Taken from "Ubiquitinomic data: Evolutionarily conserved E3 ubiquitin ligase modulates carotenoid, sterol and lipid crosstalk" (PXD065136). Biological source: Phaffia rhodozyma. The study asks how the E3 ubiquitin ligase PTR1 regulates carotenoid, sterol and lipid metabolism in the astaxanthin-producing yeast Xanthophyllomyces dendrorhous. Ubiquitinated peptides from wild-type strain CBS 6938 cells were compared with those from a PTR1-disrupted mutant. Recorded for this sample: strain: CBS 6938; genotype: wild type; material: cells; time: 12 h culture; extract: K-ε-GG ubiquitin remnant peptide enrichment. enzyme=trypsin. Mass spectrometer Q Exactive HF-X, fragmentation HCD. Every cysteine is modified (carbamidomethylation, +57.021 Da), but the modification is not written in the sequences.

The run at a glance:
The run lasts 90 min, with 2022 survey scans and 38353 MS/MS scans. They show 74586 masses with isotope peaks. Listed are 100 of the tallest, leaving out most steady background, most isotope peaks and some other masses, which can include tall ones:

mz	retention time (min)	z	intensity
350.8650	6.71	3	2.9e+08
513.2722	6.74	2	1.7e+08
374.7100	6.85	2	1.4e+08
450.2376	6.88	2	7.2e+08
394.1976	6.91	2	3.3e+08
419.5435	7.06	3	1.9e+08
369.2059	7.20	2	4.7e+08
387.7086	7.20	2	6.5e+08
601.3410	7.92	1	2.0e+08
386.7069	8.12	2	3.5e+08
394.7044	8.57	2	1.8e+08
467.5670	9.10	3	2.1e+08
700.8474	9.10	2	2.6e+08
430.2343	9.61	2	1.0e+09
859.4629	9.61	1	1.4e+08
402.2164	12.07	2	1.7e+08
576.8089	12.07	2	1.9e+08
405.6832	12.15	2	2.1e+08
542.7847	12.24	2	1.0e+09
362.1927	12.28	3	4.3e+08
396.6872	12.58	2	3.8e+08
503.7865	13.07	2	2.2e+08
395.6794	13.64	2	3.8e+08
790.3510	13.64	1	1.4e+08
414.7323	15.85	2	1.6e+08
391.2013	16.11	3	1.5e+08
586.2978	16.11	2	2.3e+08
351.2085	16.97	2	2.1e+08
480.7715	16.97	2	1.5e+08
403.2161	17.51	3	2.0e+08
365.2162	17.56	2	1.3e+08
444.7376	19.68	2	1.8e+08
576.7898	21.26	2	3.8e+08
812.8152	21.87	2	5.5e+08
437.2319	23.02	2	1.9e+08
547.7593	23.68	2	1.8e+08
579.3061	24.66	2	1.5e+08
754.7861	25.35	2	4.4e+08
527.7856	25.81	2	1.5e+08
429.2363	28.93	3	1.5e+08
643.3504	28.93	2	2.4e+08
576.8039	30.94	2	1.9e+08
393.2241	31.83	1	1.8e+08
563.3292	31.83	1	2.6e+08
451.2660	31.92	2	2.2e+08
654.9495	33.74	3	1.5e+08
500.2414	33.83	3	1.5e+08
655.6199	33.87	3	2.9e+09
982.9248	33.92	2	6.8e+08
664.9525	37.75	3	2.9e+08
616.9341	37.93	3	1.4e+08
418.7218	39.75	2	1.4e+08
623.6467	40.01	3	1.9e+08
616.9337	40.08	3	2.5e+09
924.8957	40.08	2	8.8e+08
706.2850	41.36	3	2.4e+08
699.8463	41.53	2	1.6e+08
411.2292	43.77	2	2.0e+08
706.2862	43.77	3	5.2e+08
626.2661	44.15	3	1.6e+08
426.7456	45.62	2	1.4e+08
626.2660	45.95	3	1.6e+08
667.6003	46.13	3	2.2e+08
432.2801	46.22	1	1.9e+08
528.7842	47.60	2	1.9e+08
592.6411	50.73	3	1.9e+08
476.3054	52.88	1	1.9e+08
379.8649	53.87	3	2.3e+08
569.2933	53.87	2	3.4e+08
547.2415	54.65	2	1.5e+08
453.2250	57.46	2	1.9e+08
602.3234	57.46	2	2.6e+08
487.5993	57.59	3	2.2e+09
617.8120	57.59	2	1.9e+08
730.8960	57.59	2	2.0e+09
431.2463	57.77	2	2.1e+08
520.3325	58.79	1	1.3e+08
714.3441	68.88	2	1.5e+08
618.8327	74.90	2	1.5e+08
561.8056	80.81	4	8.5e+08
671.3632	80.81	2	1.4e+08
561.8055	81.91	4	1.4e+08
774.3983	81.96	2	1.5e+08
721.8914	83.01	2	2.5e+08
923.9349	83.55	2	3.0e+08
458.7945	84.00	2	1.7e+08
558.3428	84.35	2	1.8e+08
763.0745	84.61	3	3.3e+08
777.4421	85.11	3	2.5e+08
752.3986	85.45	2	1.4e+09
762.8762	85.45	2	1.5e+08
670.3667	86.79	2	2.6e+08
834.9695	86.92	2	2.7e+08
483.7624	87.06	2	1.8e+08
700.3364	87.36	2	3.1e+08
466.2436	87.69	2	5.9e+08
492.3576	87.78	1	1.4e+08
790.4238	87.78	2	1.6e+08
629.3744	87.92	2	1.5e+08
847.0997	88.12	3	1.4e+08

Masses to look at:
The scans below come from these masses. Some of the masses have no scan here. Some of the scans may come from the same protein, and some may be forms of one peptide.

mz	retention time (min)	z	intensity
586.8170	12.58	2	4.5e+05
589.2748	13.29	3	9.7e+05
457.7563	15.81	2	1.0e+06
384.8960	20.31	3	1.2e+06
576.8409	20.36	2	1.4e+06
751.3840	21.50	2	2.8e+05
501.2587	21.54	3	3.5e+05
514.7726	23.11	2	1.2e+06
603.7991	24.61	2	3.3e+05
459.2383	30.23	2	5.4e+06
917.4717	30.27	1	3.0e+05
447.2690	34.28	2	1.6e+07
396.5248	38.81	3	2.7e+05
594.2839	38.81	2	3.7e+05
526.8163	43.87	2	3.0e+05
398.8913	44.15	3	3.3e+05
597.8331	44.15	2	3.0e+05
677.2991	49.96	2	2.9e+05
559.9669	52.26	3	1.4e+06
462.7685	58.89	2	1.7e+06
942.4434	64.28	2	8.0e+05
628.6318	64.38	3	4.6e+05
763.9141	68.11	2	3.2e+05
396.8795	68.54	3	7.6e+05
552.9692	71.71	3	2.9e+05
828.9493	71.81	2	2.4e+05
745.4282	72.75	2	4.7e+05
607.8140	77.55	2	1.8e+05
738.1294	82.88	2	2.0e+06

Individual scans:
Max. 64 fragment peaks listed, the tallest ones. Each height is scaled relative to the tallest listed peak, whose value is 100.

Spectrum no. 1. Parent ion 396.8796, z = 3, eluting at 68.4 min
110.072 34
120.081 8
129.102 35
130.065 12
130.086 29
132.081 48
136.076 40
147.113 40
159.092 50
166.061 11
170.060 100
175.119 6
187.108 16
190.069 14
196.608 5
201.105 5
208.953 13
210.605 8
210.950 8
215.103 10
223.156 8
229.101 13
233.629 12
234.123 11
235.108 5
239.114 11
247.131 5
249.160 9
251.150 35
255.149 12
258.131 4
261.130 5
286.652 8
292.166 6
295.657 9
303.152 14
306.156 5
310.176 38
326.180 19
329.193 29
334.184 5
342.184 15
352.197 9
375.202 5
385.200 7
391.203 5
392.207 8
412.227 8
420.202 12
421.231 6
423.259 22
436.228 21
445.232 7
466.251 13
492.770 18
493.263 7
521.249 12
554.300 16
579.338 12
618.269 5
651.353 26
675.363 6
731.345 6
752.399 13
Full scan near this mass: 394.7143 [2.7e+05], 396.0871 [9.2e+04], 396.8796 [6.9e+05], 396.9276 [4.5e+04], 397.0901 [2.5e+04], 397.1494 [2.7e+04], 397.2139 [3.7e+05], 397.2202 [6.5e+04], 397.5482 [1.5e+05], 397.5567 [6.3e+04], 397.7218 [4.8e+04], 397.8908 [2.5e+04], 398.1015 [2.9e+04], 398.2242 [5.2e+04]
Marked peaks: 110.072 -> imm H, 129.102 -> y1-H2O, 130.086 -> y1-NH3, 136.076 -> imm Y, 147.113 -> y1, 159.092 -> imm W, 292.166 -> y2-H2O, 310.176 -> y2, 326.180 -> y5^2+, 342.184 -> PML internal, 352.197 -> LHT internal, 391.203 -> p-NH3^3+, 423.259 -> y3, 436.228 -> y7-H2O^2+, 445.232 -> y7^2+, 492.770 -> y8-H2O^2+, 493.263 -> y8-NH3^2+, 554.300 -> y4, 651.353 -> y5, 752.399 -> y6
Leading candidate: WLHTPMLYK, very strong, 99%
Source protein: C-4 methyl sterol oxidase (A0A0F7ST33, Phaffia rhodozyma)

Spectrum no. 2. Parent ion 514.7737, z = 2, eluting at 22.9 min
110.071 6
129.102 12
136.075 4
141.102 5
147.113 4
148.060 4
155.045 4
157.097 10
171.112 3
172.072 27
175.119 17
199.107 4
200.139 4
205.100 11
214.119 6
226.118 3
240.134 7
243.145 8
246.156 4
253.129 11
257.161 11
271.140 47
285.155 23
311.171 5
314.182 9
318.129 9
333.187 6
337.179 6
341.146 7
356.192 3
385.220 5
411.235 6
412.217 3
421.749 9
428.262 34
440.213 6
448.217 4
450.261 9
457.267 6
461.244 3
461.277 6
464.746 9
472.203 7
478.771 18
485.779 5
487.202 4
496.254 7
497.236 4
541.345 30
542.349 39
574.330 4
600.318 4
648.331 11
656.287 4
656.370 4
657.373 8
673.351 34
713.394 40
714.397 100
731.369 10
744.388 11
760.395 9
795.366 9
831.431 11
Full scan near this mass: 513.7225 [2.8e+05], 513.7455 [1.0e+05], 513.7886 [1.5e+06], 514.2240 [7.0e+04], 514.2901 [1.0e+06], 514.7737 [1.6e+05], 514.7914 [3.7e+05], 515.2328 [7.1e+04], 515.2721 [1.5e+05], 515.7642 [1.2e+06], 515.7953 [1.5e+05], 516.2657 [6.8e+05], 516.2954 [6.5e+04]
Marked peaks: 129.102 -> y1-H2O, 147.113 -> y1, 155.045 -> b2-NH3, 172.072 -> b2, 257.161 -> a3, 285.155 -> b3, 337.179 -> y7^2+, 356.192 -> b4, 673.351 -> y7, 744.388 -> y8
Leading candidate: GNLAPDGAVSK, very strong, 99%
Source protein: dihydroxy-acid dehydratase (A0A0F7SPN2, Phaffia rhodozyma)

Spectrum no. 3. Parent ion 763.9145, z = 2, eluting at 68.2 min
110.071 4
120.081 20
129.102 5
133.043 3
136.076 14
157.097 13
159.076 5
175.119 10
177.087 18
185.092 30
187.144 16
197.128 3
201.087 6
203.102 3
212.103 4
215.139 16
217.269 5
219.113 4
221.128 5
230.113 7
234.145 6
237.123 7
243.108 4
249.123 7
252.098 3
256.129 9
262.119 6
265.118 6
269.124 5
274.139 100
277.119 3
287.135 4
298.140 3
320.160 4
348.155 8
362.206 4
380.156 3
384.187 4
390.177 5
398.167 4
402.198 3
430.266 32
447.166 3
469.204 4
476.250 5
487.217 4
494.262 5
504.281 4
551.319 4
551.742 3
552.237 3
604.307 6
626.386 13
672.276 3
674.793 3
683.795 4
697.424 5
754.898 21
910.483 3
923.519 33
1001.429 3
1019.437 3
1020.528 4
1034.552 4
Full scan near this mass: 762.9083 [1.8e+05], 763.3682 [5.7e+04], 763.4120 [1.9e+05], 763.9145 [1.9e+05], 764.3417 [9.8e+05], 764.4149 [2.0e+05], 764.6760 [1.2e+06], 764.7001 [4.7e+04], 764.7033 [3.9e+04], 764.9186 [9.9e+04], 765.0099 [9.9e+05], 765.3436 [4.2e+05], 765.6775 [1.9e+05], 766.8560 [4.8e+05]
Marked peaks: 120.081 -> imm F, 129.102 -> y1-H2O, 187.144 -> a2, 197.128 -> b2-H2O, 215.139 -> b2, 234.145 -> y2, 298.140 -> PEA internal, 362.206 -> b3, 390.177 -> FNQ internal, 430.266 -> y4, 469.204 -> NQPE internal, 476.250 -> b4, 494.262 -> PEAPV internal, 604.307 -> b5, 626.386 -> y6, 697.424 -> y7, 923.519 -> y9, 1034.552 -> y10-NH3
Leading candidate: TLFNQPEAPVPVSK, very strong, 99%
Source protein: RNA-binding protein RBM5 and related proteins, contain G-patch and RRM domains (A0A0F7SQG9, Phaffia rhodozyma)

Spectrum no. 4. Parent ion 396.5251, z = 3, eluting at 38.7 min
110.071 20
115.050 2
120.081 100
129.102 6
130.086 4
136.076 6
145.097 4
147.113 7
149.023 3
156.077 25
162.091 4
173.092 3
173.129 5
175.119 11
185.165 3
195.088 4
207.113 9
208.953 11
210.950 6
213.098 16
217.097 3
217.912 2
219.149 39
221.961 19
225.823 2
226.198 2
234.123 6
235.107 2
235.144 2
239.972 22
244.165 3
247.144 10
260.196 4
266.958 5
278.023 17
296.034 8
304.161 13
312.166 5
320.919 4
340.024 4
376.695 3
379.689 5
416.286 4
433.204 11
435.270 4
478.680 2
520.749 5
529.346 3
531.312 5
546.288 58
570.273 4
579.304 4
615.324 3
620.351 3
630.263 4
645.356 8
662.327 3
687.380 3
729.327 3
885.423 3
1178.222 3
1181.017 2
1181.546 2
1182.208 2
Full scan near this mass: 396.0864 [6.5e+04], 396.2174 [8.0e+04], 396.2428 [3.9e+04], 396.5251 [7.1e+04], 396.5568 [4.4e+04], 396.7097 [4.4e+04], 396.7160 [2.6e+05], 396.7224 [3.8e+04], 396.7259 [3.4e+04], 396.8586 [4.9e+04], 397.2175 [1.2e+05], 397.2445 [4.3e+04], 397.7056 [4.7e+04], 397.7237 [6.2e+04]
Marked peaks: 110.071 -> imm H, 120.081 -> imm F, 156.077 -> y1, 195.088 -> y2-H2O, 207.113 -> a2, 213.098 -> y2, 217.097 -> b2-H2O, 235.107 -> b2, 312.166 -> y3, 376.695 -> y7^2+, 520.749 -> y11^2+, 615.324 -> y6, 630.263 -> b7
Leading candidate: FSGGSHGFVVGH, very strong, 98%
Source protein: dihydroxy-acid dehydratase (A0A0F7SPN2, Phaffia rhodozyma)

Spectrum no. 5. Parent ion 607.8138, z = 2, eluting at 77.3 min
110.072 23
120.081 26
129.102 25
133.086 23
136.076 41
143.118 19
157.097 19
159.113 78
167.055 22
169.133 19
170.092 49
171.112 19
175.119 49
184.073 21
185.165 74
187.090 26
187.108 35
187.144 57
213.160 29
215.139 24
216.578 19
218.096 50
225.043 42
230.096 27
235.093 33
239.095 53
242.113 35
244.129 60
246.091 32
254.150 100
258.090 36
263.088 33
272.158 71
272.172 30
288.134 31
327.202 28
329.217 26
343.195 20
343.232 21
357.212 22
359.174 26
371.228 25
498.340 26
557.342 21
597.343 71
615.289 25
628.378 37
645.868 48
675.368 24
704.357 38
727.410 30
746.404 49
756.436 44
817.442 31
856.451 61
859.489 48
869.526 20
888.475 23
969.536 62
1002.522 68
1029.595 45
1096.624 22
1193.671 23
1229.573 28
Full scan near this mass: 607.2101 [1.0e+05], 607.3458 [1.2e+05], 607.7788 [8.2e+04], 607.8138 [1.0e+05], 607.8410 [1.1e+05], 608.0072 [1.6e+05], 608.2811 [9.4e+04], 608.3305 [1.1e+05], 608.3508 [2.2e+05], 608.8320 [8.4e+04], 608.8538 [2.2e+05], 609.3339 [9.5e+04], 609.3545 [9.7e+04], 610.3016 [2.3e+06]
Marked peaks: 175.119 -> y1, 218.096 -> a2, 246.091 -> b2, 272.172 -> y2, 359.174 -> b3, 498.340 -> y4, 727.410 -> y6, 856.451 -> y7, 969.536 -> y8
Leading candidate: NMLENDILPR, very strong, 99%
Source protein: dihydroxy-acid dehydratase (A0A0F7SPN2, Phaffia rhodozyma)
Probably mixed in: SVGLIAATLENK (2+, m/z 608.35): 187.108 -> b2, 244.129 -> b3, 357.212 -> b4, 675.368 -> y6, 746.404 -> y7, 859.489 -> y8, 1029.595 -> y10

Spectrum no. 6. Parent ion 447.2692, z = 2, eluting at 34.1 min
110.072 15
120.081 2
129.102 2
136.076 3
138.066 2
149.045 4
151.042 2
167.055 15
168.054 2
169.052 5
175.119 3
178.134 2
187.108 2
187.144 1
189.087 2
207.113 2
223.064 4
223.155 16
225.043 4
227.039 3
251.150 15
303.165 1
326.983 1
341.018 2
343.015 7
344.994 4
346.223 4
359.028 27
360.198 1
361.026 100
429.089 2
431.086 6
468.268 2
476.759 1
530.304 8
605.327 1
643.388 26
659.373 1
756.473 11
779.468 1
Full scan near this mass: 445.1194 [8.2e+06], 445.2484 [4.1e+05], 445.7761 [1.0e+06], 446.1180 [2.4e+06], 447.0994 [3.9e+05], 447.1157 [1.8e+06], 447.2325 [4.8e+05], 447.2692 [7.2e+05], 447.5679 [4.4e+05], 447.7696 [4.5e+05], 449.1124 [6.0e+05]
Marked peaks: 110.072 -> imm H, 175.119 -> y1, 223.155 -> a2, 251.150 -> b2, 346.223 -> b3-H2O, 360.198 -> y3, 530.304 -> y5, 643.388 -> y6, 756.473 -> y7
Leading candidate: HLLGLGQR, very strong, 99%
Source protein: dihydroxy-acid dehydratase (A0A0F7SPN2, Phaffia rhodozyma)

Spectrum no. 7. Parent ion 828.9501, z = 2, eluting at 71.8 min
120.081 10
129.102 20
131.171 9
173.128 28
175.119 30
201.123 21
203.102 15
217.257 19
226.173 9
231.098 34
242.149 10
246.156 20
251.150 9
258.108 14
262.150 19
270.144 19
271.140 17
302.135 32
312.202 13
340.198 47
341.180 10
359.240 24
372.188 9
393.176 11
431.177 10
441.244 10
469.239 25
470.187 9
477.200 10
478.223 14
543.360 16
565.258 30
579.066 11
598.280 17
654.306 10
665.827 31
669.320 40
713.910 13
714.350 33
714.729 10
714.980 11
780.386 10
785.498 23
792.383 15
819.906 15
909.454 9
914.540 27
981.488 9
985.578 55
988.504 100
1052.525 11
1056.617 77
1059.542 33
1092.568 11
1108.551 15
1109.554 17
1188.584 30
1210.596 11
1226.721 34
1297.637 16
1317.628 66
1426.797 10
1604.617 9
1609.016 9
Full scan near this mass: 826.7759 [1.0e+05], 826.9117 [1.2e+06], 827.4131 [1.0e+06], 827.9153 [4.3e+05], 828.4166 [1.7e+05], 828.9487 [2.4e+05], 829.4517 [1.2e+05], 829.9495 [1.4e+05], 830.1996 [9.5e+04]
Marked peaks: 175.119 -> y1, 203.102 -> a2, 231.098 -> b2, 242.149 -> GLA internal, 246.156 -> y2, 258.108 -> AEG internal, 302.135 -> b3, 359.240 -> y3, 431.177 -> b4, 470.187 -> b5-H2O, 543.360 -> y5, 654.306 -> b7-H2O, 713.910 -> y13^2+, 785.498 -> y6, 914.540 -> y7, 985.578 -> y8, 1056.617 -> y9, 1226.721 -> y11, 1426.797 -> y13
Leading candidate: TEAEGLAAEK[GG]ALLAR, very strong, 99%
Source protein: C-4 methyl sterol oxidase (A0A0F7ST33, Phaffia rhodozyma)

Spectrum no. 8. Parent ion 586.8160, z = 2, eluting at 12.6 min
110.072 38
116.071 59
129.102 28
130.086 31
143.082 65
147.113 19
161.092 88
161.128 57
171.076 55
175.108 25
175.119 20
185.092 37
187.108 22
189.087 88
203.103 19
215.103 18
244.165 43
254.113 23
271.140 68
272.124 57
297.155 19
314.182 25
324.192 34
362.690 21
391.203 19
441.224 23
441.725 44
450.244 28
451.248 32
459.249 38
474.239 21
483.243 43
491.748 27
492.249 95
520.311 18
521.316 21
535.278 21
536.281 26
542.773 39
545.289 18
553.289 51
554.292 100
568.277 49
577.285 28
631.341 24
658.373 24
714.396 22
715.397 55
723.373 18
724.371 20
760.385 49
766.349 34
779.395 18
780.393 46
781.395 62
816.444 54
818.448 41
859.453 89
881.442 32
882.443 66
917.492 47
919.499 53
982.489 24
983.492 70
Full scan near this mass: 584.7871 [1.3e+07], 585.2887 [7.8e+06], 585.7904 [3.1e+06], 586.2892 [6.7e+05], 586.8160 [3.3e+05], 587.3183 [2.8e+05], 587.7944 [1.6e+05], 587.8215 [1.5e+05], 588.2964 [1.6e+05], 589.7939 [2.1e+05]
Marked peaks: 129.102 -> y1-H2O, 130.086 -> y1-NH3, 147.113 -> y1, 297.155 -> b2-NH3, 314.182 -> b2, 631.341 -> y6, 760.385 -> y7, 859.453 -> y8
Leading candidate: AK[GG]VEAAENVK, strong, 90%
Source protein: C-4 methyl sterol oxidase (A0A0F7ST33, Phaffia rhodozyma)

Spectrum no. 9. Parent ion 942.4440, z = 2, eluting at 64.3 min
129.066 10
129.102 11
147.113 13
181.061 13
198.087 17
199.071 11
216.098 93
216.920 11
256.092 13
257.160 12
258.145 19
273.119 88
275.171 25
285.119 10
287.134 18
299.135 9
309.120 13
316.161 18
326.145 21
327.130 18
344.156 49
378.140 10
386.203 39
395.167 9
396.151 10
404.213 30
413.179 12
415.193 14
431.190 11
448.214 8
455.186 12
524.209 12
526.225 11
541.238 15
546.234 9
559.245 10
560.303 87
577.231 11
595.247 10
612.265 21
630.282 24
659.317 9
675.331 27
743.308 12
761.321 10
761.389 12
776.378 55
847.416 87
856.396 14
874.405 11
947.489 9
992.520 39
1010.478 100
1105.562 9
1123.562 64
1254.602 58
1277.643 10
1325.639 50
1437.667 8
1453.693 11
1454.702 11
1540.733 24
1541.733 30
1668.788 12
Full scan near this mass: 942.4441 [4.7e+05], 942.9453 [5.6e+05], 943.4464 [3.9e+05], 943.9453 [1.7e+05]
Marked peaks: 129.066 -> GA internal, 129.102 -> y1-H2O, 147.113 -> y1, 198.087 -> b2-H2O, 199.071 -> b2-NH3, 216.098 -> b2, 256.092 -> b3-NH3, 257.160 -> y2-H2O, 258.145 -> y2-NH3, 273.119 -> b3, 275.171 -> y2, 287.134 -> ASQ internal, 316.161 -> a4, 326.145 -> b4-H2O, 327.130 -> b4-NH3, 344.156 -> b4, 386.203 -> y3-H2O, 404.213 -> y3, 413.179 -> b5-H2O, 431.190 -> b5, 541.238 -> b6-H2O, 559.245 -> b6, 560.303 -> y5, 630.282 -> b7, 675.331 -> y6, 743.308 -> b8-H2O, 761.321 -> b8, 776.378 -> y7, 847.416 -> y8, 856.396 -> b9-H2O, 874.405 -> b9, 1010.478 -> y9, 1123.562 -> y10, 1254.602 -> y11, 1325.639 -> y12, 1453.693 -> y13, 1454.702 -> y13 M+1, 1540.733 -> y14, 1541.733 -> y14 M+1, 1668.788 -> y16
Leading candidate: SQGASQAMLYATDGVEQK, very strong, 99%
Source protein: dihydroxy-acid dehydratase (A0A0F7SPN2, Phaffia rhodozyma)

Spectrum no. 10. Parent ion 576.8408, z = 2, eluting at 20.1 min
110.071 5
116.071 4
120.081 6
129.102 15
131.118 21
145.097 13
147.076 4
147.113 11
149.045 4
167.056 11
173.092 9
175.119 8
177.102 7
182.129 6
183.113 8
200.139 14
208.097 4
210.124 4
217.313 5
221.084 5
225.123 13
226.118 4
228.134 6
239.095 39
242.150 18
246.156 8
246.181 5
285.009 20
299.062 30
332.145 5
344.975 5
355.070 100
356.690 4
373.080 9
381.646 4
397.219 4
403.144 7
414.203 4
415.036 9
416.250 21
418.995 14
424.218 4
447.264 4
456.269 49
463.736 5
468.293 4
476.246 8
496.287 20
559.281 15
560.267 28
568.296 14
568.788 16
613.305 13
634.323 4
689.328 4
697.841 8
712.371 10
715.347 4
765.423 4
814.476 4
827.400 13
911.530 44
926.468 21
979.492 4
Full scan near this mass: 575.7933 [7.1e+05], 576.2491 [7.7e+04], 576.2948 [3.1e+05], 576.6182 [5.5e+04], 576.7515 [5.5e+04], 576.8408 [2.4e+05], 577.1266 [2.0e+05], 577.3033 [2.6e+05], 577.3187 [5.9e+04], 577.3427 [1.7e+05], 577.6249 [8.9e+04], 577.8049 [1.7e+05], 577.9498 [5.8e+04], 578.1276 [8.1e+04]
Marked peaks: 129.102 -> y1-H2O, 147.113 -> y1, 200.139 -> y2-H2O, 225.123 -> b2-NH3, 242.150 -> b2, 397.219 -> PGK[GG] internal, 416.250 -> y4, 447.264 -> y8-H2O^2+, 456.269 -> y8^2+, 496.287 -> PGK[GG]V internal, 814.476 -> y7, 911.530 -> y8
Leading candidate: LQPGK[GG]VPTAK, strong, 90%
Source protein: C-4 methyl sterol oxidase (A0A0F7ST33, Phaffia rhodozyma)
Probably mixed in: QVVDVHTEAR (2+, m/z 577.30): 175.119 -> y1, 228.134 -> b2, 246.156 -> y2, 476.246 -> y4, 613.305 -> y5, 712.371 -> y6, 827.400 -> y7, 926.468 -> y8

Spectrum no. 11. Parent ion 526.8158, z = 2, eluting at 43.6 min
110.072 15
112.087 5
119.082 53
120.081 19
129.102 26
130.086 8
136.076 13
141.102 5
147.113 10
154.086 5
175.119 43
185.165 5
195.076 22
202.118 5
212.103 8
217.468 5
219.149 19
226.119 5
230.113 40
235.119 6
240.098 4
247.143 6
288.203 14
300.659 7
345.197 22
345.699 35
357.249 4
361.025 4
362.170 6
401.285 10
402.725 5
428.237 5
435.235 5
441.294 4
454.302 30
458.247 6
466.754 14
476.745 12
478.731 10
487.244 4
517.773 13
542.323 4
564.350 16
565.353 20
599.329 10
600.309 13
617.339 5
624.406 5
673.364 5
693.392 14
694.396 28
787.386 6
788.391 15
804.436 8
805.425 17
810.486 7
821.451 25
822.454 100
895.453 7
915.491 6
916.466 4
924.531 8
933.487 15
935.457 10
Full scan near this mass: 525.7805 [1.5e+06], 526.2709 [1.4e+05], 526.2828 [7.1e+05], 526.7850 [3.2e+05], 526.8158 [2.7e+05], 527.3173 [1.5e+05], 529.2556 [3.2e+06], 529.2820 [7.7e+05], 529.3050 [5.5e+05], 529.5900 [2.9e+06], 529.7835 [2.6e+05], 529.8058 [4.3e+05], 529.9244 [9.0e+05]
Marked peaks: 129.102 -> y1-H2O, 130.086 -> y1-NH3, 147.113 -> y1, 226.119 -> b2-NH3, 357.249 -> y3, 454.302 -> y4, 599.329 -> b5, 624.406 -> y6, 810.486 -> y7, 924.531 -> y8
Leading candidate: KNWVAPPLK, strong, 90%
Source protein: dihydroxy-acid dehydratase (A0A0F7SPN2, Phaffia rhodozyma)

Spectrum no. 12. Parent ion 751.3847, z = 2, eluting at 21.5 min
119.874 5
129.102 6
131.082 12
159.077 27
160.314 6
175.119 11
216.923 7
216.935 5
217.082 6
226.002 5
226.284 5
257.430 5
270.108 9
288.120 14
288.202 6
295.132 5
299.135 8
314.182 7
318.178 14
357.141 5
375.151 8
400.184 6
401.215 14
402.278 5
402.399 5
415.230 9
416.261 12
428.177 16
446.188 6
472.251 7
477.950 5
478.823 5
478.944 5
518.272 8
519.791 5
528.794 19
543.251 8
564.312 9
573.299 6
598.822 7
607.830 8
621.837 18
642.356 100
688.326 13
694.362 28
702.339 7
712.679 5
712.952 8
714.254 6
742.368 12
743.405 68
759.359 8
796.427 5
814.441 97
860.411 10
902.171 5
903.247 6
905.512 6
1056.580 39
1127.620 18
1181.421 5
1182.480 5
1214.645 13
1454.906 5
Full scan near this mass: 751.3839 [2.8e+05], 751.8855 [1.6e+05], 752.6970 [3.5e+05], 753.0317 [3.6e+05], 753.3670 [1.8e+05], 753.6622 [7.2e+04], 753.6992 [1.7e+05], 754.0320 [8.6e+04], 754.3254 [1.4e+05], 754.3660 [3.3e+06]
Marked peaks: 131.082 -> a2, 159.077 -> b2, 175.119 -> y1, 217.082 -> ES internal, 270.108 -> b3-H2O, 288.120 -> b3, 288.202 -> y2, 314.182 -> AK[GG] internal, 357.141 -> b4-H2O, 375.151 -> b4, 401.215 -> SAK[GG] internal, 415.230 -> K[GG]AT internal, 416.261 -> y3, 428.177 -> b5-H2O, 446.188 -> b5, 472.251 -> SAK[GG]A internal, 519.791 -> y8-H2O^2+, 528.794 -> y8^2+, 564.312 -> y9^2+, 598.822 -> y10-H2O^2+, 607.830 -> y10^2+, 642.356 -> y5, 688.326 -> b6, 743.405 -> y6, 759.359 -> b7, 796.427 -> y7-H2O, 814.441 -> y7, 860.411 -> b8, 1056.580 -> y8, 1127.620 -> y9, 1214.645 -> y10
Leading candidate: SAESAK[GG]ATPEQIR, very strong, 99%
Source protein: Diamine acetyltransferase (A0A0F7SQT5, Phaffia rhodozyma)

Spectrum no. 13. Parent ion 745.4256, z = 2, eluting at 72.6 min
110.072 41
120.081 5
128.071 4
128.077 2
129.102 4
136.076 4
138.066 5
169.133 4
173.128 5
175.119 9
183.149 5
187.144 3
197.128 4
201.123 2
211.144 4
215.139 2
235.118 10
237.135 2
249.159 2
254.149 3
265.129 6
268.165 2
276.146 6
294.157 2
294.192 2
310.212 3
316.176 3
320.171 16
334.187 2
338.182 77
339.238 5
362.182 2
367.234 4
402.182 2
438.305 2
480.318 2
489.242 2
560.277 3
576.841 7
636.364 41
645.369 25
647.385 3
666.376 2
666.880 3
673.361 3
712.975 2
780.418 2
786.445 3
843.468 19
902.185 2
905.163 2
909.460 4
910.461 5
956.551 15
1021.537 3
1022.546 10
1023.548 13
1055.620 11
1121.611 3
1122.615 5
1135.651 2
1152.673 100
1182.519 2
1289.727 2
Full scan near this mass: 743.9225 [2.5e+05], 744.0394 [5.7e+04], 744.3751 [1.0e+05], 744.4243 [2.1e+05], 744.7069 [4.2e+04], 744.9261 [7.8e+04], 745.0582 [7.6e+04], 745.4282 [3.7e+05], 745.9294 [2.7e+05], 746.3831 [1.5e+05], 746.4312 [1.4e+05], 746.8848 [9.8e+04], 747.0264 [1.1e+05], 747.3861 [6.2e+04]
Marked peaks: 110.072 -> imm H, 169.133 -> PV-CO internal, 173.128 -> a2, 175.119 -> y1, 197.128 -> PV internal, 201.123 -> b2, 235.118 -> HP internal, 237.135 -> VH internal, 310.212 -> PVL internal, 320.171 -> b3-H2O, 334.187 -> VHP internal, 338.182 -> b3, 367.234 -> PVLG internal, 480.318 -> PVLGL internal, 489.242 -> y4, 560.277 -> y5, 576.841 -> y11^2+, 636.364 -> y12-H2O^2+, 645.369 -> y12^2+, 647.385 -> b6, 673.361 -> y6, 786.445 -> y7, 843.468 -> y8, 956.551 -> y9, 1055.620 -> y10, 1135.651 -> y11-NH3, 1152.673 -> y11, 1289.727 -> y12
Leading candidate: TVHPVLGLLAQGER, very strong, 99%
Source protein: Cap1-related protein (A0A0F7SNA2, Phaffia rhodozyma)

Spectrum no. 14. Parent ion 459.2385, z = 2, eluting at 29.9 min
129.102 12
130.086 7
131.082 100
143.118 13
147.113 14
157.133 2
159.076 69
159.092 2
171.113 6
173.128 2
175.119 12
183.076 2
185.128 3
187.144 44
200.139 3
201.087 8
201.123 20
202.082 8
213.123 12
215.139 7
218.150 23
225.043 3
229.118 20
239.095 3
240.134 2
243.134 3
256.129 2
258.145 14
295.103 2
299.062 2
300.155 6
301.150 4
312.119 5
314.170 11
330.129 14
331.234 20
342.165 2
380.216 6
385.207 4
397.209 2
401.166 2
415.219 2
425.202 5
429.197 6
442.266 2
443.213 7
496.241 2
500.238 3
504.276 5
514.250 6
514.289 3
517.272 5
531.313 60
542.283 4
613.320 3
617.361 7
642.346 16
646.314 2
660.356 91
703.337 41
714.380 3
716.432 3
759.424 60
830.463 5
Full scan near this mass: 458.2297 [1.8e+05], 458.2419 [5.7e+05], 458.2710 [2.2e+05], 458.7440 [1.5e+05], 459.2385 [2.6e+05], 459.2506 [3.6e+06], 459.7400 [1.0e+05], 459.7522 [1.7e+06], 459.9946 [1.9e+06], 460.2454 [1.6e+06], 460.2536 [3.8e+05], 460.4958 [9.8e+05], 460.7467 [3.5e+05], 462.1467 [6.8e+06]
Marked peaks: 175.119 -> y1, 187.144 -> a2, 215.139 -> b2, 517.272 -> y4, 646.314 -> y5, 703.337 -> y6
Leading candidate: TLGENLDR, strong, 90%
Source protein: dihydroxy-acid dehydratase (A0A0F7SPN2, Phaffia rhodozyma)
Probably mixed in: SAVEAELAK (2+, m/z 459.25): 147.113 -> y1, 159.076 -> b2, 218.150 -> y2, 258.145 -> b3, 331.234 -> y3, 531.313 -> y5, 660.356 -> y6, 759.424 -> y7, 830.463 -> y8

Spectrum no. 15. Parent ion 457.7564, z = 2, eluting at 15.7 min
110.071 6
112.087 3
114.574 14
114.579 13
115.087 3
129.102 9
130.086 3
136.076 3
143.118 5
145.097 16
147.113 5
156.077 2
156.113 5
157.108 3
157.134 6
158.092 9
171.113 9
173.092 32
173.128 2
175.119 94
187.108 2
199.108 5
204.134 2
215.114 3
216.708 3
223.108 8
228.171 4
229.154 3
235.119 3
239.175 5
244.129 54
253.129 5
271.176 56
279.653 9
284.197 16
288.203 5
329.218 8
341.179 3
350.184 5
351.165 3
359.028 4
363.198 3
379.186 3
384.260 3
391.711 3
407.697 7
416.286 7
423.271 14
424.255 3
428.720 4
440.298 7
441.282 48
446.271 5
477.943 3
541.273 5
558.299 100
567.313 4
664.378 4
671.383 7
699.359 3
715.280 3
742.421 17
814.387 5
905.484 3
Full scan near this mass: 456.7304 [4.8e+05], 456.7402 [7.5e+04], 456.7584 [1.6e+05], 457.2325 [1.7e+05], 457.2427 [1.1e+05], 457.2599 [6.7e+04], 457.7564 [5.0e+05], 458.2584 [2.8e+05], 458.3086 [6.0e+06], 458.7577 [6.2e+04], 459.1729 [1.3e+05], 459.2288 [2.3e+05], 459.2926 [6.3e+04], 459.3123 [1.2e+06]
Marked peaks: no ion series assigned
Leading candidate: unassigned

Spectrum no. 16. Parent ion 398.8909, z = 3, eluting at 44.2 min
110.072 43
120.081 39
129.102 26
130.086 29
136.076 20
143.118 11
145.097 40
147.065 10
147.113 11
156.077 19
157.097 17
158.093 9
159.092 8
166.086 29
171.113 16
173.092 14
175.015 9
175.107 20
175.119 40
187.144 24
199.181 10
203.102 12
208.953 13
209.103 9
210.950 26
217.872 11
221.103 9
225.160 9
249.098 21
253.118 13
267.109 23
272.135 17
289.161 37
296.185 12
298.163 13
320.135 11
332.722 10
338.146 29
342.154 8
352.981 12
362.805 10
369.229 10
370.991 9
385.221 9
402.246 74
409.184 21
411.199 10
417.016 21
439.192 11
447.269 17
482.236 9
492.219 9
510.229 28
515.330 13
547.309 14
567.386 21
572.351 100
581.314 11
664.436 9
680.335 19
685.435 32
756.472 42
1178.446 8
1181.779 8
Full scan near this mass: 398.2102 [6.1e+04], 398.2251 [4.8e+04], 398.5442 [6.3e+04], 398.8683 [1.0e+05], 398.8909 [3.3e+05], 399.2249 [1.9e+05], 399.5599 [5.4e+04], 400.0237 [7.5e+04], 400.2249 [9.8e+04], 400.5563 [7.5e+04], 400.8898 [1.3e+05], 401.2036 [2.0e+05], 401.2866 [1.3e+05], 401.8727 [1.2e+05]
Marked peaks: 110.072 -> imm H, 143.118 -> IG-CO internal, 145.097 -> a2, 158.093 -> y1-NH3, 171.113 -> IG internal, 173.092 -> b2, 175.119 -> y1, 209.103 -> HA internal, 249.098 -> EH-H2O internal, 267.109 -> EH internal, 272.135 -> y2-NH3, 289.161 -> y2, 320.135 -> AEH-H2O internal, 338.146 -> AEH internal, 385.221 -> y3-NH3, 402.246 -> y3, 409.184 -> AEHA internal, 411.199 -> a4, 439.192 -> b4, 447.269 -> y8^2+, 482.236 -> a5, 492.219 -> b5-H2O, 510.229 -> b5, 515.330 -> y4, 547.309 -> y10^2+, 572.351 -> y5, 680.335 -> b7, 685.435 -> y6, 756.472 -> y7
Leading candidate: TAEHAIGLLNR, very strong, 99%
Source protein: RNA-binding protein RBM5 and related proteins, contain G-patch and RRM domains (A0A0F7SQG9, Phaffia rhodozyma)

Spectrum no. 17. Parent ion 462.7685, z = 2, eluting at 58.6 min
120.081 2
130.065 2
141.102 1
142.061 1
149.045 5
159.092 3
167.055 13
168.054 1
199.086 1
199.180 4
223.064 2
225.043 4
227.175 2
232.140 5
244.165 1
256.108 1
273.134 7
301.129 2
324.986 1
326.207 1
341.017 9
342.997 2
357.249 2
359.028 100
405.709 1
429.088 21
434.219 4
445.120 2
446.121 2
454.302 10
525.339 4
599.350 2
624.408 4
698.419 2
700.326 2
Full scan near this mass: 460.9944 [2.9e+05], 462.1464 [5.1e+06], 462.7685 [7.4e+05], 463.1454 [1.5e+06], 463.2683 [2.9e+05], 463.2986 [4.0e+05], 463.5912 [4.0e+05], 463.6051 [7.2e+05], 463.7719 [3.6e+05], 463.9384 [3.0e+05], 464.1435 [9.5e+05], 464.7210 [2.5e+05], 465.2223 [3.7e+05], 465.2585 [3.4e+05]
Compared with scan 11, this peptide measures about 128.09 Da lighter. Shared peaks include scan 11's y3, y4 and y6.
Marked peaks: 159.092 -> imm W, 273.134 -> a2, 301.129 -> b2, 357.249 -> y3, 454.302 -> y4, 525.339 -> y5, 624.408 -> y6
Leading candidate: NWVAPPLK, strong, 90%
Source protein: dihydroxy-acid dehydratase (A0A0F7SPN2, Phaffia rhodozyma)

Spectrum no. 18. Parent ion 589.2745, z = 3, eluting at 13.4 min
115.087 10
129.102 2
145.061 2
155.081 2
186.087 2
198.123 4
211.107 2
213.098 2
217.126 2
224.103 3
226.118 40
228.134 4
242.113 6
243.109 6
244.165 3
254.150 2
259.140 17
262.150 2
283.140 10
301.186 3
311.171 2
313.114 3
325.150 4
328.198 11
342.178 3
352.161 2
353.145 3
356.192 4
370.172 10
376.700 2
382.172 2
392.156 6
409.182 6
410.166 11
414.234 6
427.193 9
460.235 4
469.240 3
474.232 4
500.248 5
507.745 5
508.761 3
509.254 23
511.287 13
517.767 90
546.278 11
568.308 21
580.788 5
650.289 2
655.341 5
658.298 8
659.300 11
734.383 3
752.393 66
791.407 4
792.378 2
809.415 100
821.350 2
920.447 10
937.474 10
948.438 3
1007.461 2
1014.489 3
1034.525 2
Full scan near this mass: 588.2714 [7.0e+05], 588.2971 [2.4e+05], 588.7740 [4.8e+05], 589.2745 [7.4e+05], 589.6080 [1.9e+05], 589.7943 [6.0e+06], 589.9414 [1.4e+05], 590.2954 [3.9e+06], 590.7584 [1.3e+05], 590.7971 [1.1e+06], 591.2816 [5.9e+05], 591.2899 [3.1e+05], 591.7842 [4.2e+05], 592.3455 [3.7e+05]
Marked peaks: 211.107 -> b2-NH3, 228.134 -> b2, 262.150 -> y2, 414.234 -> b4, 792.378 -> y5, 1007.461 -> y7
Leading candidate: VQVSNACTNCQK[GG]SR, weak, 40%
Source protein: Zn(2)-C6 fungal-type DNA-binding domain (A0A0F7SI35, Phaffia rhodozyma), if the peptide is right

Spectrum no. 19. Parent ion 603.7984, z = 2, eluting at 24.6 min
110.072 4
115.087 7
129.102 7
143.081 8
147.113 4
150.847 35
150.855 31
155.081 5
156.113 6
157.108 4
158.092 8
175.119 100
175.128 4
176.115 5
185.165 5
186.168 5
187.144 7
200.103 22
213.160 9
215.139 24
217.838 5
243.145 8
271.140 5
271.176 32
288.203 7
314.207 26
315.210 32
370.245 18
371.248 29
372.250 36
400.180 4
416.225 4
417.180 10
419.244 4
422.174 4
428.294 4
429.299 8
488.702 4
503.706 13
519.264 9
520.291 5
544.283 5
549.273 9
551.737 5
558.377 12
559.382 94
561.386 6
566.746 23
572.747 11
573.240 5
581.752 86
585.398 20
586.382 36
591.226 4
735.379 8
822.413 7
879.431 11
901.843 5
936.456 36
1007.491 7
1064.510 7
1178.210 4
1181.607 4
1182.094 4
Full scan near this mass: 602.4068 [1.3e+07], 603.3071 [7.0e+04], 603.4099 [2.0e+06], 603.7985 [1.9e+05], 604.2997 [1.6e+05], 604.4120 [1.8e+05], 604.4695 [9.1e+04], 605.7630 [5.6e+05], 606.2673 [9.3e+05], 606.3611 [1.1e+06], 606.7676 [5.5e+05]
Marked peaks: 115.087 -> a2, 143.081 -> b2, 157.108 -> y1-H2O, 158.092 -> y1-NH3, 175.119 -> y1, 200.103 -> b3, 243.145 -> a4, 271.140 -> b4, 271.176 -> y2-NH3, 288.203 -> y2, 419.244 -> y3, 520.291 -> y4, 735.379 -> y6, 822.413 -> y7, 879.431 -> y8, 936.456 -> y9, 1007.491 -> y10, 1064.510 -> y11
Leading candidate: AAGAGGSSQTMLR, very strong, 99%
Source protein: Protein transport protein Sec61 subunit beta (A0A0F7SPM2, Phaffia rhodozyma)

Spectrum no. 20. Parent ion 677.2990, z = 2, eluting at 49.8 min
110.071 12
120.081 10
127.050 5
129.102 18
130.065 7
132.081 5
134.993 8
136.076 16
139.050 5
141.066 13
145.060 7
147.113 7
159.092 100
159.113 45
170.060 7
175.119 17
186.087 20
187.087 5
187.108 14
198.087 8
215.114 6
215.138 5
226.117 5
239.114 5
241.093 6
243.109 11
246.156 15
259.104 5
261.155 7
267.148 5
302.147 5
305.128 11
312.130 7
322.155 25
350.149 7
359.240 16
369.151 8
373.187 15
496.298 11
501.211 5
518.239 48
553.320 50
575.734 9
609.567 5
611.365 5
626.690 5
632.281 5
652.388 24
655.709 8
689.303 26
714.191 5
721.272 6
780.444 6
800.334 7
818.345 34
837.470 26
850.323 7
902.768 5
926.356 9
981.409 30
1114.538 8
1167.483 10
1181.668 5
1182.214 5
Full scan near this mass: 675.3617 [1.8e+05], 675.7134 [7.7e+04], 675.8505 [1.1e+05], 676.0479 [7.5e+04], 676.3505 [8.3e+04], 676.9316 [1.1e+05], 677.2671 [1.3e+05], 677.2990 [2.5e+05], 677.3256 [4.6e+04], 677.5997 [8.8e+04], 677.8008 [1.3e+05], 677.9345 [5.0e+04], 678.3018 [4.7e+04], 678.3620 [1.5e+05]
Marked peaks: 129.102 -> y1-H2O, 136.076 -> imm Y, 147.113 -> y1, 159.092 -> imm W, 159.113 -> a2, 187.108 -> b2, 261.155 -> y2, 322.155 -> WY-CO internal, 350.149 -> WY internal, 373.187 -> b3, 501.211 -> y4-NH3, 518.239 -> y4, 575.734 -> y9-NH3^2+, 632.281 -> y5, 689.303 -> y6, 800.334 -> y7-H2O, 818.345 -> y7, 981.409 -> y8, 1167.483 -> y9
Leading candidate: SVWYEGNPCNK, very strong, 99%
Source protein: dihydroxy-acid dehydratase (A0A0F7SPN2, Phaffia rhodozyma)

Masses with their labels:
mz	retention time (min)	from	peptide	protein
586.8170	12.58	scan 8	AK[GG]VEAAENVK	C-4 methyl sterol oxidase (A0A0F7ST33)
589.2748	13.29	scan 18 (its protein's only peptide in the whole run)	VQVSNACTNCQK[GG]SR (only a guess)	Zn(2)-C6 fungal-type DNA-binding domain (A0A0F7SI35), if the peptide is right (rests on one peptide)
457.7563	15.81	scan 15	unknown	-
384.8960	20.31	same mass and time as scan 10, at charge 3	LQPGK[GG]VPTAK	C-4 methyl sterol oxidase (A0A0F7ST33)
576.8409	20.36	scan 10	LQPGK[GG]VPTAK	C-4 methyl sterol oxidase (A0A0F7ST33)
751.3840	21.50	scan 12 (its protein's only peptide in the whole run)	SAESAK[GG]ATPEQIR	Diamine acetyltransferase (A0A0F7SQT5) (rests on one peptide)
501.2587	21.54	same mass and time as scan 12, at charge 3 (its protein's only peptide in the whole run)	SAESAK[GG]ATPEQIR	Diamine acetyltransferase (A0A0F7SQT5) (rests on one peptide)
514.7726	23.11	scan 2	GNLAPDGAVSK	dihydroxy-acid dehydratase (A0A0F7SPN2)
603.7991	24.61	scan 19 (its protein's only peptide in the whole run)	AAGAGGSSQTMLR	Protein transport protein Sec61 subunit beta (A0A0F7SPM2) (rests on one peptide)
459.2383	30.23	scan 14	TLGENLDR	dihydroxy-acid dehydratase (A0A0F7SPN2)
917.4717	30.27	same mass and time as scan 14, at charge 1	TLGENLDR	dihydroxy-acid dehydratase (A0A0F7SPN2)
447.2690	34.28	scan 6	HLLGLGQR	dihydroxy-acid dehydratase (A0A0F7SPN2)
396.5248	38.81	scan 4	FSGGSHGFVVGH	dihydroxy-acid dehydratase (A0A0F7SPN2)
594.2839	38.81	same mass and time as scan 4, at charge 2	FSGGSHGFVVGH	dihydroxy-acid dehydratase (A0A0F7SPN2)
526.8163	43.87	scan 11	KNWVAPPLK	dihydroxy-acid dehydratase (A0A0F7SPN2)
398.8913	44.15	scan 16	TAEHAIGLLNR	RNA-binding protein RBM5 and related proteins, contain G-patch and RRM domains (A0A0F7SQG9)
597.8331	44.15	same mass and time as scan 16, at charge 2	TAEHAIGLLNR	RNA-binding protein RBM5 and related proteins, contain G-patch and RRM domains (A0A0F7SQG9)
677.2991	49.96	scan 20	SVWYEGNPCNK	dihydroxy-acid dehydratase (A0A0F7SPN2)
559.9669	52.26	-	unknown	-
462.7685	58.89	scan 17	NWVAPPLK	dihydroxy-acid dehydratase (A0A0F7SPN2)
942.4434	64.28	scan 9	SQGASQAMLYATDGVEQK	dihydroxy-acid dehydratase (A0A0F7SPN2)
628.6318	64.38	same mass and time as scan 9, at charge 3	SQGASQAMLYATDGVEQK	dihydroxy-acid dehydratase (A0A0F7SPN2)
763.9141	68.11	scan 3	TLFNQPEAPVPVSK	RNA-binding protein RBM5 and related proteins, contain G-patch and RRM domains (A0A0F7SQG9)
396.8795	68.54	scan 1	WLHTPMLYK	C-4 methyl sterol oxidase (A0A0F7ST33)
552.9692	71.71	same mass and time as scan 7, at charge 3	TEAEGLAAEK[GG]ALLAR	C-4 methyl sterol oxidase (A0A0F7ST33)
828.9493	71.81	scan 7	TEAEGLAAEK[GG]ALLAR	C-4 methyl sterol oxidase (A0A0F7ST33)
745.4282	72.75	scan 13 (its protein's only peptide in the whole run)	TVHPVLGLLAQGER	Cap1-related protein (A0A0F7SNA2) (rests on one peptide)
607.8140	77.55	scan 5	NMLENDILPR	dihydroxy-acid dehydratase (A0A0F7SPN2)
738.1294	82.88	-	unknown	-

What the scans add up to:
- Scans 1, 7, 8 and 10: 4 peptides of C-4 methyl sterol oxidase (A0A0F7ST33, Phaffia rhodozyma). These scans cover residues 87-96, 163-171 and 313-337 of its 378 residues.
- Scans 2, 4, 5, 6, 9, 11, 14, 17 and 20: 9 peptides of dihydroxy-acid dehydratase (A0A0F7SPN2, Phaffia rhodozyma). These scans cover residues 106-123, 135-153, 338-347, 445-452, 485-495, 574-585 and 628-636 of its 651 residues.
- Scans 3 and 16: 2 peptides of RNA-binding protein RBM5 and related proteins, contain G-patch and RRM domains (A0A0F7SQG9, Phaffia rhodozyma). These scans cover residues 522-532 and 868-881 of its 987 residues.